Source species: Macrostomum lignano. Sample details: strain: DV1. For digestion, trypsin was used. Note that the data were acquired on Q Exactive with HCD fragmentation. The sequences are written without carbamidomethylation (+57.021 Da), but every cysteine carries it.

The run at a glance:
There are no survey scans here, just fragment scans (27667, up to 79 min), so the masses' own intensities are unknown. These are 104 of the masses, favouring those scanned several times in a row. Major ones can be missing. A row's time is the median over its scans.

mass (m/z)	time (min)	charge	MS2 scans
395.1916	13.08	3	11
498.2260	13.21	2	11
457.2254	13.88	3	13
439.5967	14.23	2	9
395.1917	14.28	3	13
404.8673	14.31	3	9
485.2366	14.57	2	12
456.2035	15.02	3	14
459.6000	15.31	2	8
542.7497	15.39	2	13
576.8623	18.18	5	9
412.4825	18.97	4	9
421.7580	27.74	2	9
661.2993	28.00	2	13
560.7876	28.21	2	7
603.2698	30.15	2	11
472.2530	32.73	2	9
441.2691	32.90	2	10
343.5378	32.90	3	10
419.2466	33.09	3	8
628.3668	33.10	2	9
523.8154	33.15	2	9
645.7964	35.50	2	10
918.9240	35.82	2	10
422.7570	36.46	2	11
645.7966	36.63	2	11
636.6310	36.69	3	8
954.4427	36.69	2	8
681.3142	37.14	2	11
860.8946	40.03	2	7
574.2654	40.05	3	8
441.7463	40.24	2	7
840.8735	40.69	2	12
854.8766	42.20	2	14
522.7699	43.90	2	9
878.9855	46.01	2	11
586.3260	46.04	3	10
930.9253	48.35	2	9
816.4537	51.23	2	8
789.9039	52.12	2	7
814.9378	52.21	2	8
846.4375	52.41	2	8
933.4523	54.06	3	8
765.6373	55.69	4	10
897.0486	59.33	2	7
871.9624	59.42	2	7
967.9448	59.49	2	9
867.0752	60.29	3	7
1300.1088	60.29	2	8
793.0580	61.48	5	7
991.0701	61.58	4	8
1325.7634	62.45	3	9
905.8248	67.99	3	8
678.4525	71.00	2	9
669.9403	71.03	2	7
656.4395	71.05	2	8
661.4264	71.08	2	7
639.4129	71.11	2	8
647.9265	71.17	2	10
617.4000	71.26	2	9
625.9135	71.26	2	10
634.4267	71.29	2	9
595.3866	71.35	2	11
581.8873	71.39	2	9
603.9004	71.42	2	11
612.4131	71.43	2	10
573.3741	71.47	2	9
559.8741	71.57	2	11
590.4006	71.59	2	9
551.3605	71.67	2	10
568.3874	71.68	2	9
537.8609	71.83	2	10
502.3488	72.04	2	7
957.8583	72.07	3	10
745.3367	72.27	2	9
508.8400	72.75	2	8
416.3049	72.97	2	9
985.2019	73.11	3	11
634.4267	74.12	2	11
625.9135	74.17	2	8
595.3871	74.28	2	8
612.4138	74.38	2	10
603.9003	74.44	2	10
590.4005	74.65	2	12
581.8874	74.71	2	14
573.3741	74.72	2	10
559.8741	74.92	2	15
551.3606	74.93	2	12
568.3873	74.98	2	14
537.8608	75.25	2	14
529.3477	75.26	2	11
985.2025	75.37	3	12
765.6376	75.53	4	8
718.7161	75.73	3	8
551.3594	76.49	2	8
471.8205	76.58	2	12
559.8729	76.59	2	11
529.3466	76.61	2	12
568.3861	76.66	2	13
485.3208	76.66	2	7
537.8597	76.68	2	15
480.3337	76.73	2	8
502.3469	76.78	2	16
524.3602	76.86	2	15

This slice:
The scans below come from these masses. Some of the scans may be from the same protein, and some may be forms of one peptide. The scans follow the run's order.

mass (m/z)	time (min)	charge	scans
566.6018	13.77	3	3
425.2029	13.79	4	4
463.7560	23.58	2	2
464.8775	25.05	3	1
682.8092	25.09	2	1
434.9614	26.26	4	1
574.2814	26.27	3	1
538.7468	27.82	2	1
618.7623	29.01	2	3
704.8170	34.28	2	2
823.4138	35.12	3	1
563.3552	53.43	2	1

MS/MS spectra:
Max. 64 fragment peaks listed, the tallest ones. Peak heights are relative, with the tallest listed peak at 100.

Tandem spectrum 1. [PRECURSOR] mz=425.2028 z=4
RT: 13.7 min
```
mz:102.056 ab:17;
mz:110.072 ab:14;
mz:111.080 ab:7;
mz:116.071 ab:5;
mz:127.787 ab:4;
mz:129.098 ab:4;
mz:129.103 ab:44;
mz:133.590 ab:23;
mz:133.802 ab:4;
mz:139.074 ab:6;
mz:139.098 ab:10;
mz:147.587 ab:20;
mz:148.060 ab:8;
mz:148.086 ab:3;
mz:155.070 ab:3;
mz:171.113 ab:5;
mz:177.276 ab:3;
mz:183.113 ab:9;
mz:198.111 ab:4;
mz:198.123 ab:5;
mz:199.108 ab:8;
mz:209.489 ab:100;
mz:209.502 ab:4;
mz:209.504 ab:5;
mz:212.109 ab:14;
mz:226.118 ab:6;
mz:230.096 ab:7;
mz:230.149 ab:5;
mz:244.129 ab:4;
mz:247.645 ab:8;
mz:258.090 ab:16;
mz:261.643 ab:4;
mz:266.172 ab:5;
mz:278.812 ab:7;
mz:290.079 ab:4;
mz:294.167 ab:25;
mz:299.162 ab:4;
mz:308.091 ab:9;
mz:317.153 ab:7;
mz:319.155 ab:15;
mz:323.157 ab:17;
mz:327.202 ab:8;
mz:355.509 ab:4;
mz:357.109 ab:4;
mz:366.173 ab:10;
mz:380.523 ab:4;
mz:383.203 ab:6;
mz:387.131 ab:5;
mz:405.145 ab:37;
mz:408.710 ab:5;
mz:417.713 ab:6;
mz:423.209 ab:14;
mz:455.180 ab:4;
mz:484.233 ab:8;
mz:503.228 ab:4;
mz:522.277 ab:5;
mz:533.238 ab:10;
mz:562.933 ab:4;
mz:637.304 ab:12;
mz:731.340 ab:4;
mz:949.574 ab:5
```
Peak annotations:
imm(E)	102.056
imm(H)	110.072
b2-NH3^2	139.074
b2^2	147.587
y1	148.060
internal PT-CO	171.113
internal PT	199.108
b3^2	212.109
internal PC-CO	230.096
internal TK	230.149
internal DK	244.129
internal PC	258.090
b4^2	261.643
a2	266.172
y2-H2O	290.079
b2	294.167
y2	308.091
b5^2	319.155
b8^3	323.157
internal PTK	327.202
b9^3	355.509
y6^2	366.173
b6^2	383.203
y3-H2O	387.131
y3	405.145
b7-H2O^2	417.713
b3	423.209
b8^2	484.233
b4	522.277
y4	533.238
b5	637.304
y6	731.340
Peptide call: RHEVDKSDPTKPCE - 99%

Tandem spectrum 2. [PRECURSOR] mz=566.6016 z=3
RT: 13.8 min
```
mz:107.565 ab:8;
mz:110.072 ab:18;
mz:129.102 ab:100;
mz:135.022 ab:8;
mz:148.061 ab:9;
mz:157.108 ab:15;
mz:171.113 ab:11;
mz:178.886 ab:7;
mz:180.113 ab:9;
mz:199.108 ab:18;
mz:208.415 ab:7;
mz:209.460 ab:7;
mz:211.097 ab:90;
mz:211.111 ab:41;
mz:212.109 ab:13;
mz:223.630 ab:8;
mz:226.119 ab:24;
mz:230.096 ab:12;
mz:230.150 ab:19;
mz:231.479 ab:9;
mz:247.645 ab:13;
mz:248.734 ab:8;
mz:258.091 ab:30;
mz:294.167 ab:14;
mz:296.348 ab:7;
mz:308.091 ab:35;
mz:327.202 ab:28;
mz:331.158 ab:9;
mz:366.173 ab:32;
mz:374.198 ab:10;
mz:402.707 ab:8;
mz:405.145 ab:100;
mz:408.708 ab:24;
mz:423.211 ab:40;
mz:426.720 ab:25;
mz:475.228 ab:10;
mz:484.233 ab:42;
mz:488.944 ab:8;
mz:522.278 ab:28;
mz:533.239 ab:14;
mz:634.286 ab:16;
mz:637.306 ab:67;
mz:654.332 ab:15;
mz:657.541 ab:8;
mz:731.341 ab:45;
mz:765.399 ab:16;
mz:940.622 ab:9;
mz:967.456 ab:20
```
Same neutral mass as scan 1, in a different charge state and at about the same time. The peaks in common include scan 1's b5, b8^2, y1, y2, y3, y4, y6 and y6^2.
Peak annotations:
imm(H)	110.072
y1	148.061
internal PT-CO	171.113
internal PT	199.108
b3^2	212.109
internal PC-CO	230.096
internal TK	230.150
internal PC	258.091
b2	294.167
y2	308.091
internal PTK	327.202
internal DKS	331.158
y6^2	366.173
b6-H2O^2	374.198
y3	405.145
b3	423.211
b7^2	426.720
b8-H2O^2	475.228
b8^2	484.233
b4	522.278
y4	533.239
y5	634.286
b5	637.306
y6	731.341
b6	765.399
b8	967.456
Peptide call: RHEVDKSDPTKPCE - 99%

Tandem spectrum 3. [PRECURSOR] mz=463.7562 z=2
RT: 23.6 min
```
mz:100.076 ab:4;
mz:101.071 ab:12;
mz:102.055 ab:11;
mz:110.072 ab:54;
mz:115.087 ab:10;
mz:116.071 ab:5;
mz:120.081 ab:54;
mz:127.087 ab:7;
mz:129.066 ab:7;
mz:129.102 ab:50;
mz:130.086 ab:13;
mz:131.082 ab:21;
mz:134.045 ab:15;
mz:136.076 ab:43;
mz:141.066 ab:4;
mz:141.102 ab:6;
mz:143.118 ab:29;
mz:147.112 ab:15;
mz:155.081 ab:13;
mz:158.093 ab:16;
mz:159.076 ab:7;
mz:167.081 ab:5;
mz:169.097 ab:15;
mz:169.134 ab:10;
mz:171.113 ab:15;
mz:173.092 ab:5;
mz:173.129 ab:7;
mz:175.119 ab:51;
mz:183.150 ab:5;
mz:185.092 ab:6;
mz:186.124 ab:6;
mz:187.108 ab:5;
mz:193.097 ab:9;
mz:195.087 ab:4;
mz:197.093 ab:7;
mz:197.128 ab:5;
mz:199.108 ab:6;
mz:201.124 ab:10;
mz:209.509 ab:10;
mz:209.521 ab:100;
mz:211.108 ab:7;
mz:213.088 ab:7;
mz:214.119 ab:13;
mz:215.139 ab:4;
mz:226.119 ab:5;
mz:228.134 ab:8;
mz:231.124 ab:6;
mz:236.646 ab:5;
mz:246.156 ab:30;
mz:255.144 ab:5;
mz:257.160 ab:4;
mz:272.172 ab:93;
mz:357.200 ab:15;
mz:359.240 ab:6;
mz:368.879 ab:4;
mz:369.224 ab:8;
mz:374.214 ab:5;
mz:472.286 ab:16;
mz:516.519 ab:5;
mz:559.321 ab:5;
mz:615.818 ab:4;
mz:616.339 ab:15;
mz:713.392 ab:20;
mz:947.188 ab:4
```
Peak annotations:
imm(E)	102.055
y1-NH3	158.093
y1	175.119
a2	186.124
b2-NH3	197.093
b2	214.119
y2	246.156
y7^2	357.200
y3	359.240
y5	559.321
y6	616.339
y7	713.392
Peptide call: VNPGAELAR - 99%

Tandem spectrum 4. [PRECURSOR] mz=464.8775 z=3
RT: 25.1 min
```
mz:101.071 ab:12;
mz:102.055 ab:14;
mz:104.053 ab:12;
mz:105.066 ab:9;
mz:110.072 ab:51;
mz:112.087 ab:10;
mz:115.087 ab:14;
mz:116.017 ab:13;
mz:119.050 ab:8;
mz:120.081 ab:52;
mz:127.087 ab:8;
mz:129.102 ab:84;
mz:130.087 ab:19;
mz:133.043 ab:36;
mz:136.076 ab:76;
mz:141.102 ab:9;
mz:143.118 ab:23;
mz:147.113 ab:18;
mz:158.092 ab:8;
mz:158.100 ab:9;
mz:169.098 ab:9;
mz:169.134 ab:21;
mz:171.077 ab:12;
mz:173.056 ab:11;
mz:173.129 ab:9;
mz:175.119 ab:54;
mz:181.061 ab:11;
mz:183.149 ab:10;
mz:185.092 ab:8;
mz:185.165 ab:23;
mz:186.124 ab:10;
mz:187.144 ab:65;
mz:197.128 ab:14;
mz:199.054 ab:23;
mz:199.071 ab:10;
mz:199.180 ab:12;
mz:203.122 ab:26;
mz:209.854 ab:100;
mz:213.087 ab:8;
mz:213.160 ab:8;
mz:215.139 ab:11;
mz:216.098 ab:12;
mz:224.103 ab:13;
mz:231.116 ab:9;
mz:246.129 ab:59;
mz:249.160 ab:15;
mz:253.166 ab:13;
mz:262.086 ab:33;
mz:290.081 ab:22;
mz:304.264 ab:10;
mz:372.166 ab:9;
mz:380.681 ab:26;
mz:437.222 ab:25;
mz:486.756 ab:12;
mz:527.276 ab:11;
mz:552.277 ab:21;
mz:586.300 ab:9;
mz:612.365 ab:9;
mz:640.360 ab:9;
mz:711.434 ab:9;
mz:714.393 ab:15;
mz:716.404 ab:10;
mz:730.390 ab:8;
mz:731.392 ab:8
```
Peak annotations:
imm(E)	102.055
imm(M)	104.053
imm(R-NH3)	112.087
a1	133.043
y1-NH3	158.092
y1	175.119
y3^2	246.129
a2	262.086
b2	290.081
y6-NH3^2	372.166
y6^2	380.681
y7^2	437.222
y8^2	486.756
y9^2	552.277
Peptide call: CEMVLGPDCRR - 99%

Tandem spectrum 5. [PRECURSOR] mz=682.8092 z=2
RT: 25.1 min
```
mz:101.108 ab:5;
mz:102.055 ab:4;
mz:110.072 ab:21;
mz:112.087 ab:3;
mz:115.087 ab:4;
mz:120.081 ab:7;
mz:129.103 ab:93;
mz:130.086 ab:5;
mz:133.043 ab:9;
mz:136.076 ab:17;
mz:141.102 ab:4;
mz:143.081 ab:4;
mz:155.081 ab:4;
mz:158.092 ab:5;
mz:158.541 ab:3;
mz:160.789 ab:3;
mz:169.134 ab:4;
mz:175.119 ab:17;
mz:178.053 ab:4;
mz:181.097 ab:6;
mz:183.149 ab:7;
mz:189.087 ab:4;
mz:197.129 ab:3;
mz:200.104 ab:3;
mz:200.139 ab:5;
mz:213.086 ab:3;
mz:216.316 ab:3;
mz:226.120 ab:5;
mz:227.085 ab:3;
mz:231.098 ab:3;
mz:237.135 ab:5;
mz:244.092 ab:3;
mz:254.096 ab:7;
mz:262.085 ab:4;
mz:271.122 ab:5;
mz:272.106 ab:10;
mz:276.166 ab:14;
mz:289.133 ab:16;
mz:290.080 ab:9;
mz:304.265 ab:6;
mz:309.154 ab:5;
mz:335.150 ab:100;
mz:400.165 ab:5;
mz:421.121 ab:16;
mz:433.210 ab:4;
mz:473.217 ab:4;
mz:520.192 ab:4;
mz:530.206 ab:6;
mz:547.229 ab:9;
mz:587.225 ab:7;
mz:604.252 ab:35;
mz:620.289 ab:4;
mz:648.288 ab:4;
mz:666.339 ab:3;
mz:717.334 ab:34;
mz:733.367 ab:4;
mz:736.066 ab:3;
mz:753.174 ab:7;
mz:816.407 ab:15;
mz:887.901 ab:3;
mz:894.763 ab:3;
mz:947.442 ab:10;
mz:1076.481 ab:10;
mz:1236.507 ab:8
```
Peak annotations:
a1	101.108
imm(E)	102.055
imm(R-NH3)	112.087
imm(C(cam))	133.043
internal GP	155.081
y1-NH3	158.092
y1	175.119
internal PD	213.086
internal CE-CO	262.085
b2-H2O	271.122
b2-NH3	272.106
b2	289.133
internal CE	290.080
y2	335.150
b3-H2O	400.165
internal CEM	421.121
internal CEMV	520.192
y4-NH3	530.206
y4	547.229
y5-NH3	587.225
y5	604.252
a5	620.289
b5	648.288
y6	717.334
y7	816.407
y8	947.442
y9	1076.481
y10	1236.507
Peptide call: KCEMVLGPDCR - 99%

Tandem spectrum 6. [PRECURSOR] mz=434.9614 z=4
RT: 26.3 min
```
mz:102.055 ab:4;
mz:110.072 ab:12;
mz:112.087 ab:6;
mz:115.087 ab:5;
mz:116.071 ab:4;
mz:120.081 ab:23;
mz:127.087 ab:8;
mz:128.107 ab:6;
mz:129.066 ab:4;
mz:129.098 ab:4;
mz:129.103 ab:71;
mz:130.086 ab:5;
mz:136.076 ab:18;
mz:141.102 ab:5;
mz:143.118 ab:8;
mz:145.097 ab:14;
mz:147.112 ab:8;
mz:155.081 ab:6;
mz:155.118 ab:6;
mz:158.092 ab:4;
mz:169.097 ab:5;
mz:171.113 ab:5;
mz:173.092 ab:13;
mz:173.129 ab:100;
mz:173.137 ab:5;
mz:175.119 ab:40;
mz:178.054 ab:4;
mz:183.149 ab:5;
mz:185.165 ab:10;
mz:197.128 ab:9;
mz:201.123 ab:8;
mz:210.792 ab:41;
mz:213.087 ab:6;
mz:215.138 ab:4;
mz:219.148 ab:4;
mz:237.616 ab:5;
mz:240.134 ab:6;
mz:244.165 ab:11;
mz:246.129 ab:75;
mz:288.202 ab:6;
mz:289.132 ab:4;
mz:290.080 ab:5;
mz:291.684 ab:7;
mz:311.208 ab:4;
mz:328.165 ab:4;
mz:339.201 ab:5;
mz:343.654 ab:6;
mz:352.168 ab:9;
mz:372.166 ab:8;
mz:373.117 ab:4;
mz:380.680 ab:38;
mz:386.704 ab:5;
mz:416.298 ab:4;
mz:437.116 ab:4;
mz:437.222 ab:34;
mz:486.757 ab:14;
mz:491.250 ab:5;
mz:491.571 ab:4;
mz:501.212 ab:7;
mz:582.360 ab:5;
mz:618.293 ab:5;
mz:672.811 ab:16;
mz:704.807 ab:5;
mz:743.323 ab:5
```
Against scan 4, this peptide measures about 344.21 Da heavier. The peaks in common include scan 4's y1, y3^2, y6^2, y7^2 and y8^2.
Peak annotations:
imm(E)	102.055
imm(R-NH3)	112.087
internal GP-CO	127.087
internal LG-CO	143.118
internal GP	155.081
y1-NH3	158.092
internal LG	171.113
a2	173.129
y1	175.119
b2	201.123
internal PD	213.087
y3-NH3^2	237.616
y3^2	246.129
internal KC	289.132
internal CE	290.080
b3-H2O	311.208
y5-NH3^2	343.654
y5^2	352.168
y6-NH3^2	372.166
internal PDC	373.117
y6^2	380.680
internal CEM[Oxidation]	437.116
y7^2	437.222
y8^2	486.757
y3	491.250
b5	618.293
y11-CH4SO^2	672.811
y11^2	704.807
y6-NH3	743.323
Peptide call: SLKCEM[Oxidation]VLGPDCRR - 99%

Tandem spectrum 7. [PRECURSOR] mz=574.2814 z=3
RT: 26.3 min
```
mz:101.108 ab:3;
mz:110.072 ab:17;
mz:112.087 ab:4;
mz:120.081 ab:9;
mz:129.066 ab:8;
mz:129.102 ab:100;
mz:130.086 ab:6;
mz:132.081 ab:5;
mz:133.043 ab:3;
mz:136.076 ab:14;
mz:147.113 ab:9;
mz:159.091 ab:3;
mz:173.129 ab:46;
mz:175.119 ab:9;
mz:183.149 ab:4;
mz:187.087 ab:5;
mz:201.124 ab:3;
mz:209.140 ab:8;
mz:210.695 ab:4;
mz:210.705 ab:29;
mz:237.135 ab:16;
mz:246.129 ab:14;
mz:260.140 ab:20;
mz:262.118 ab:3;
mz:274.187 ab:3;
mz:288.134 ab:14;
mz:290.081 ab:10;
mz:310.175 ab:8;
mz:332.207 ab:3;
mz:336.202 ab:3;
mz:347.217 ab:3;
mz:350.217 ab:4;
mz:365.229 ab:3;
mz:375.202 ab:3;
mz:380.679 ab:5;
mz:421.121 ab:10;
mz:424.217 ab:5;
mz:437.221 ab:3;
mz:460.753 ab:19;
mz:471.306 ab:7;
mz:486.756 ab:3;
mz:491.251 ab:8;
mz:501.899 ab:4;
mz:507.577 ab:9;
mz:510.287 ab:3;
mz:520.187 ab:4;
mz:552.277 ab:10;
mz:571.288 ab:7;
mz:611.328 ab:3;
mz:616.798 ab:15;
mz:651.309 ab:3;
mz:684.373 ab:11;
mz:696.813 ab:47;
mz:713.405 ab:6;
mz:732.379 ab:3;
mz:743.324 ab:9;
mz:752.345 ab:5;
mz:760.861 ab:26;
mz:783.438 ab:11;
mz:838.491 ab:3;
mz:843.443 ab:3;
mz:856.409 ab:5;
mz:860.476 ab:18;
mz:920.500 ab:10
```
Against scan 6, the neutral mass is about 15.99 Da lighter. Recurring here: scan 6's b2, y1, y3, y3^2, y6^2, y7^2 and y8^2. Shifted by that mass, divided by the ion's charge: scan 6's y11^2 to 696.813.
Peak annotations:
imm(K)	101.108
imm(R-NH3)	112.087
imm(C(cam))	133.043
a2	173.129
y1	175.119
b2	201.124
y3^2	246.129
y6^2	380.679
internal CEM	421.121
y7^2	437.221
y8^2	486.756
y3	491.251
y12^3	507.577
internal CEMV	520.187
y9^2	552.277
y10^2	616.798
y11^2	696.813
y6-NH3	743.324
y12-NH3^2	752.345
y12^2	760.861
y7-NH3	856.409
Peptide call: SLKCEMVLGPDCRR - 99%

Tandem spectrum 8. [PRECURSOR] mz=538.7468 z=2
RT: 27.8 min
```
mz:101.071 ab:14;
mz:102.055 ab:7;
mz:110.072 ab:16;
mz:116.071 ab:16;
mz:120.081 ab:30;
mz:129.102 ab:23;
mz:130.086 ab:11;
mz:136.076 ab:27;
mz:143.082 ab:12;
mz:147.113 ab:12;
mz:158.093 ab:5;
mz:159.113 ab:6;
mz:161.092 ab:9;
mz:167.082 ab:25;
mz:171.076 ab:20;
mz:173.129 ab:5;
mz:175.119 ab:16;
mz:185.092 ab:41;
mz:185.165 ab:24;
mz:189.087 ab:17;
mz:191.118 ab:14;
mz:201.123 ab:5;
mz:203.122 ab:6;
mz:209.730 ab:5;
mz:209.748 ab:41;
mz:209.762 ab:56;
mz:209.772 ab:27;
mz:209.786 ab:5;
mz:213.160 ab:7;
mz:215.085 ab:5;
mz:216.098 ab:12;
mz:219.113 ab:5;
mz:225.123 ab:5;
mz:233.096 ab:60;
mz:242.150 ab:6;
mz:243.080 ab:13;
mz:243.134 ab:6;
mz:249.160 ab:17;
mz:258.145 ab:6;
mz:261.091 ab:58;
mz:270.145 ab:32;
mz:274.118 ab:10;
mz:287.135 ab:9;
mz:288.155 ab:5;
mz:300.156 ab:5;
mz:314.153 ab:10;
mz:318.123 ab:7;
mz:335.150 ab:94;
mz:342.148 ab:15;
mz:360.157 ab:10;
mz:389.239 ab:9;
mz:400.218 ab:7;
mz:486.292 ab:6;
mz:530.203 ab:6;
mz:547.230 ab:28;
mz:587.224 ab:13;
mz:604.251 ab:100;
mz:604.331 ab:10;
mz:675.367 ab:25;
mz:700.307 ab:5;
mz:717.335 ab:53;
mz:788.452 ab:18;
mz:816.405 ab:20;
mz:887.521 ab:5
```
Against scan 5, this peptide measures about 288.12 Da lighter. Shared peaks include scan 5's y1, y2, y4, y5, y6 and y7. Shifted by that mass: scan 5's b5 to 360.157 (b3 here).
Peak annotations:
a1	102.055
y1-NH3	158.093
y1	175.119
internal VL-CO	185.165
internal VL	213.160
a2	233.096
b2-H2O	243.080
b2	261.091
y4^2	274.118
y2-NH3	318.123
y2	335.150
b3-H2O	342.148
b3	360.157
y4-NH3	530.203
y4	547.230
y5-NH3	587.224
y5	604.251
y6-NH3	700.307
y6	717.335
y7	816.405
Peptide call: EMVLGPDCR - 99%

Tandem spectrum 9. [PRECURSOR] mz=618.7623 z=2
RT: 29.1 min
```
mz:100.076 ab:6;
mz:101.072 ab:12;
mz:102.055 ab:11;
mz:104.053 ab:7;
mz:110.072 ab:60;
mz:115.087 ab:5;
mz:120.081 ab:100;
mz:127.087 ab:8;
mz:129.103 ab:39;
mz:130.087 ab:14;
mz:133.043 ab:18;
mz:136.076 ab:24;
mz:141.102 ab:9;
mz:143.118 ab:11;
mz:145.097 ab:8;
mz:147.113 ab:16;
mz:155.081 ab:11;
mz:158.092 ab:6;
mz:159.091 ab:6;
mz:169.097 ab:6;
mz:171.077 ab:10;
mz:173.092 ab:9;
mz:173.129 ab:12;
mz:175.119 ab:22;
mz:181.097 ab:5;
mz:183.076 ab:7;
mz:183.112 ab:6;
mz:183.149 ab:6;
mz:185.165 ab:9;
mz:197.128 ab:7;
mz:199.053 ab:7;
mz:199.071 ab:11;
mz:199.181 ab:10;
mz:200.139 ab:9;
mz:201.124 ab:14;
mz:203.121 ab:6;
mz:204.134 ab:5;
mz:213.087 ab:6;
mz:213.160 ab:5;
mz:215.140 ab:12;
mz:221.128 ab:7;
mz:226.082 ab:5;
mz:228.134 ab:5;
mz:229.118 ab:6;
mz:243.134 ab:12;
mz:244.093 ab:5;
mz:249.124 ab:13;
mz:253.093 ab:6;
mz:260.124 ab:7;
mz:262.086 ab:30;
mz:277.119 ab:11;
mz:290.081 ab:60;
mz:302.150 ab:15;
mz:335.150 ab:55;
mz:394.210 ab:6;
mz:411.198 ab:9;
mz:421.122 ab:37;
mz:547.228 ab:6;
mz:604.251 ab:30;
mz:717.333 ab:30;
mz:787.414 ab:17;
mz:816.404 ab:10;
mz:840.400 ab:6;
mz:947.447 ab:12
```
Against scan 5, this peptide measures about 128.09 Da lighter. Recurring here: that scan's y1, y2, y4, y5, y6, y7 and y8.
Peak annotations:
imm(E)	102.055
imm(M)	104.053
a1	133.043
y1-NH3	158.092
y1	175.119
a2	262.086
b2	290.081
y2	335.150
b3	421.122
y4	547.228
y5	604.251
y6	717.333
y7	816.404
y8	947.447
Peptide call: CEMVLGPDCR - 99%

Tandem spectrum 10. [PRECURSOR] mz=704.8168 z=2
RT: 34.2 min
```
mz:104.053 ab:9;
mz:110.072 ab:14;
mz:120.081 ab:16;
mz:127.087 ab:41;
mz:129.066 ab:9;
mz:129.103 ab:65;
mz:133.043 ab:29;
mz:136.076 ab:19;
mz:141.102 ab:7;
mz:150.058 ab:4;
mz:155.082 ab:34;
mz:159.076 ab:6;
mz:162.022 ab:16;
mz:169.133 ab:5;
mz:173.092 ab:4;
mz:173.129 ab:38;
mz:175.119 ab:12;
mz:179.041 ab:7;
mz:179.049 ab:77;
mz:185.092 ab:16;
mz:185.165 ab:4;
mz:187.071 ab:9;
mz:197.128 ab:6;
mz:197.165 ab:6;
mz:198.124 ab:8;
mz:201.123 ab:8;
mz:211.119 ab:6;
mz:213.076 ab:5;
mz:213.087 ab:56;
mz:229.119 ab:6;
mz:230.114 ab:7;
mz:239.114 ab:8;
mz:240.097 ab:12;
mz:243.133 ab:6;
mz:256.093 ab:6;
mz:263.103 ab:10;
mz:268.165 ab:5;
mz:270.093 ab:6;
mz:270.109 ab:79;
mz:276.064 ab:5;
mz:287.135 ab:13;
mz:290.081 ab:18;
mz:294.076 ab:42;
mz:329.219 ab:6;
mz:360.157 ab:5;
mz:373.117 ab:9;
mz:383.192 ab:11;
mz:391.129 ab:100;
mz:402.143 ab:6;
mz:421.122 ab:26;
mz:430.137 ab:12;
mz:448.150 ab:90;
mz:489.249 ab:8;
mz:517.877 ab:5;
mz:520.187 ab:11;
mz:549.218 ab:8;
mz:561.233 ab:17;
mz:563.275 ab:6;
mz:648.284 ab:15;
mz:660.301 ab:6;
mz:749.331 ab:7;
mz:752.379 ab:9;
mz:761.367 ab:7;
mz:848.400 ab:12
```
Peak annotations:
imm(M)	104.053
imm(C(cam))	133.043
a2	173.129
y1	179.049
b2	201.123
internal LGP	268.165
internal GPD	270.109
y2-H2O	276.064
y2	294.076
b3	329.219
internal EMV	360.157
y3-H2O	373.117
internal LGPD	383.192
y3	391.129
internal CEM	421.122
y4-H2O	430.137
y4	448.150
b4	489.249
internal CEMV	520.187
internal KCEM	549.218
y5	561.233
y6	660.301
b6	749.331
b7	848.400
Peptide call: SLKCEMVLGPDC - 99%

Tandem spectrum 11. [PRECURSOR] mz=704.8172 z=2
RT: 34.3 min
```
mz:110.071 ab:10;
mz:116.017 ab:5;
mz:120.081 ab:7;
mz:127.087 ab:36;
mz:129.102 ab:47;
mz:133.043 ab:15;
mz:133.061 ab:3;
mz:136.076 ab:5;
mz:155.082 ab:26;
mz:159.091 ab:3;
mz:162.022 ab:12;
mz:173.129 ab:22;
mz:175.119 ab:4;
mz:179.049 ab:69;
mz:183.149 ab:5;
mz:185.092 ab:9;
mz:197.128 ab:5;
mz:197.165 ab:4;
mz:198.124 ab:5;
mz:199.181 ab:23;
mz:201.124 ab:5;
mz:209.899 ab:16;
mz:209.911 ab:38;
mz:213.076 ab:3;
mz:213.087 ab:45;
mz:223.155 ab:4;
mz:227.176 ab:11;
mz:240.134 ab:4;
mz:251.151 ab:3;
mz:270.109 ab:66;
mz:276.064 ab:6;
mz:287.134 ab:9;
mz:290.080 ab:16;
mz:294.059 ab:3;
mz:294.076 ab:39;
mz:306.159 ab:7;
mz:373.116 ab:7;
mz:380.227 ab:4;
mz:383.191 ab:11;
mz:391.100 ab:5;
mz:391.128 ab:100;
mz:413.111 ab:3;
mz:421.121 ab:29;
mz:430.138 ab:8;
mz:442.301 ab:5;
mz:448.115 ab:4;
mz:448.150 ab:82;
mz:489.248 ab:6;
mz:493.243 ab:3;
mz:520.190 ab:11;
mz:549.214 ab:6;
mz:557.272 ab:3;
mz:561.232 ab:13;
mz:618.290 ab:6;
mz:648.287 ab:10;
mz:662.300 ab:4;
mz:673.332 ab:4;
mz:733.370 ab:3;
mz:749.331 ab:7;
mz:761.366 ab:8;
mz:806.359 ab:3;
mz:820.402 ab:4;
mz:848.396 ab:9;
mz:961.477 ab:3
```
The same precursor as scan 10 and at about the same time. The peaks in common include scan 10's b4, b6, b7, y1, y2, y3, y4 and y5.
Peak annotations:
internal GP-CO	127.087
imm(C(cam))	133.043
internal GP	155.082
a2	173.129
y1	179.049
internal PD-CO	185.092
b2	201.124
internal PD	213.087
internal GPD	270.109
y2-H2O	276.064
internal CE	290.080
y2	294.076
y3-H2O	373.116
internal LGPD	383.191
y3	391.128
internal CEM	421.121
y4-H2O	430.138
y4	448.150
b4	489.248
internal CEMV	520.190
internal KCEM	549.214
y5	561.232
b5	618.290
b6	749.331
a7	820.402
b7	848.396
b8	961.477
Peptide call: SLKCEMVLGPDC - 99%

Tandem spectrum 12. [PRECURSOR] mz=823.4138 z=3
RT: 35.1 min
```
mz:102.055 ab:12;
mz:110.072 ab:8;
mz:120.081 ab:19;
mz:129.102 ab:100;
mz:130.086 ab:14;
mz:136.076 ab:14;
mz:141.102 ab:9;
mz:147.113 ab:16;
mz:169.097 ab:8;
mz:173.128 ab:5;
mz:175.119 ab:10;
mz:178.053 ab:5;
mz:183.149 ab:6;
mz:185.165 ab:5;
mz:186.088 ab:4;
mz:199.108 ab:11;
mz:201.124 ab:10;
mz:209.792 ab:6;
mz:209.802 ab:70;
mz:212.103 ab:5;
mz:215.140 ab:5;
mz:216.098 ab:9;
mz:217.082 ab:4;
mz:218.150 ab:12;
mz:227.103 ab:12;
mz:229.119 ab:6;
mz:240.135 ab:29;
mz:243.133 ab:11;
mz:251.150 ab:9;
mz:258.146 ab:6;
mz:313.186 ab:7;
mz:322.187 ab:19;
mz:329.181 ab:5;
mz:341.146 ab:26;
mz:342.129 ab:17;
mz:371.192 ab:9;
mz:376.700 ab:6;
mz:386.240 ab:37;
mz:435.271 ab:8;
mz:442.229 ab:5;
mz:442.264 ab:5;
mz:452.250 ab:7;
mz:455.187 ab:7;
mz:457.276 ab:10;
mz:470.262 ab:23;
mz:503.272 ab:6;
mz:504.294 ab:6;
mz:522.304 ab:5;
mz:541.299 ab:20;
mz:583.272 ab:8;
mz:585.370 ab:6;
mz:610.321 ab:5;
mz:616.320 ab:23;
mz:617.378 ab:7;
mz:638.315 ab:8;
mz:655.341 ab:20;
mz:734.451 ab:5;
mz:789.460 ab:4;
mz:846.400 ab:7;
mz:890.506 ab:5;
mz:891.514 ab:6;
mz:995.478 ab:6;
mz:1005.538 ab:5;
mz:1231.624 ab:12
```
Peak annotations:
imm(E)	102.055
imm(F)	120.081
y1-H2O	129.102
y1-NH3	130.086
y1	147.113
y2-NH3	201.124
y2	218.150
internal APA	240.135
internal PAGD	341.146
internal PED	342.129
b3	371.192
b7^2	376.700
y4	386.240
a4	442.264
b4-H2O	452.250
y5	457.276
b4	470.262
y10^2	503.272
b5	541.299
internal PAGDLE	583.272
y6	585.370
y12^2	616.320
b6-NH3	638.315
b6	655.341
y8	789.460
y9	890.506
y9 isotope	891.514
b10	995.478
y10	1005.538
y12	1231.624
Peptide call: [Acetyl]-AEKVANPAGDLEPEDTGFKAPAAK - 99%

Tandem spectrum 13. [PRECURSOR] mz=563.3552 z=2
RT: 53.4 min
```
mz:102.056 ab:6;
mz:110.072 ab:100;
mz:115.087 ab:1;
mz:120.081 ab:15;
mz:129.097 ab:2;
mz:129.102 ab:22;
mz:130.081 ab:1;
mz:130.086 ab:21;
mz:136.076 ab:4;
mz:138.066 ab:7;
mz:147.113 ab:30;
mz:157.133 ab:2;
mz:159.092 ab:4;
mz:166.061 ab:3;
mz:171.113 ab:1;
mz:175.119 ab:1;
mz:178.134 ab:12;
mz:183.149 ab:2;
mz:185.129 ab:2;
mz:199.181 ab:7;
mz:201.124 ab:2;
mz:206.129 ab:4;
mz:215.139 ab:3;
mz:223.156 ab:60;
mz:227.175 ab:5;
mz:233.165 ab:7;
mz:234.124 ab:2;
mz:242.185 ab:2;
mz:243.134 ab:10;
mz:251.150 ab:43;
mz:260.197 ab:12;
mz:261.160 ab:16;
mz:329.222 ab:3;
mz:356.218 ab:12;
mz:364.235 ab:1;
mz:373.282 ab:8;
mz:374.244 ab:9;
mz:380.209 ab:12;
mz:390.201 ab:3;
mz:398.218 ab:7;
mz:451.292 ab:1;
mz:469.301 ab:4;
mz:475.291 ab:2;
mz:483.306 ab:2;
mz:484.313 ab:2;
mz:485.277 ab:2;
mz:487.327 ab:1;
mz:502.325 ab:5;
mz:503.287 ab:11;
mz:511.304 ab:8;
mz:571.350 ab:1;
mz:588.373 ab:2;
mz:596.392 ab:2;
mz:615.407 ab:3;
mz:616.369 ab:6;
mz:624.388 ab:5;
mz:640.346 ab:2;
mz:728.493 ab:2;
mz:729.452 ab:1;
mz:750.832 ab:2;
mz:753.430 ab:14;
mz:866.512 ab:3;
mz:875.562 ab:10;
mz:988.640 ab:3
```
Peak annotations:
imm(E)	102.056
imm(H)	110.072
imm(F)	120.081
y1-H2O	129.102
y1-NH3	130.086
y1	147.113
internal LI-CO	199.181
internal IE-CO	215.139
a2	223.156
internal LI	227.175
internal LF-CO	233.165
y2-H2O	242.185
internal IE	243.134
b2	251.150
y2	260.197
internal LF	261.160
internal LIE	356.218
y3	373.282
internal LFL	374.244
b3-H2O	380.209
b3	398.218
internal LIEL	469.301
a4	483.306
y4-H2O	484.313
internal LFLI	487.327
y4	502.325
internal FLIE	503.287
b4	511.304
a5	596.392
y5	615.407
b5	624.388
y6	728.493
b6	753.430
b7	866.512
y7	875.562
y8	988.640
Peptide call: HLFLIELLK - 99%

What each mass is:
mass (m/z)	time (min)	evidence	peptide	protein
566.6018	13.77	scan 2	RHEVDKSDPTKPCE	Uncharacterized protein (A0A267EEH9)
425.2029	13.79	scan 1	RHEVDKSDPTKPCE	Uncharacterized protein (A0A267EEH9)
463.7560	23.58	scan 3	VNPGAELAR	SH3 domain-containing protein (A0A1I8HZC2)
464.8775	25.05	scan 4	CEMVLGPDCRR	Uncharacterized protein (A0A267EEH9)
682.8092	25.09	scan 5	KCEMVLGPDCR	Uncharacterized protein (A0A267EEH9)
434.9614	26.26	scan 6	SLKCEM[Oxidation]VLGPDCRR	Uncharacterized protein (A0A267EEH9)
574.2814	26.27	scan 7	SLKCEMVLGPDCRR	Uncharacterized protein (A0A267EEH9)
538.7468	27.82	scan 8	EMVLGPDCR	Uncharacterized protein (A0A267EEH9)
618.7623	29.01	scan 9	CEMVLGPDCR	Uncharacterized protein (A0A267EEH9)
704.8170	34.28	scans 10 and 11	SLKCEMVLGPDC	Uncharacterized protein (A0A267EEH9)
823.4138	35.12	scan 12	[Acetyl]-AEKVANPAGDLEPEDTGFKAPAAK	Rho GDP-dissociation inhibitor 3 (A0A1I8HRT4)
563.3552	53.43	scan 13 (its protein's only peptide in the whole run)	HLFLIELLK	4Fe-4S ferredoxin-type domain-containing protein (A0A267G041) (rests on one peptide)

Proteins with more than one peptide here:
- Scans 1, 2, 4, 5, 6, 7, 8, 9, 10 and 11: 7 peptides of Uncharacterized protein (BOX15_Mlig017599g1, A0A267EEH9). These scans cover residues 138-164 of its 164 residues.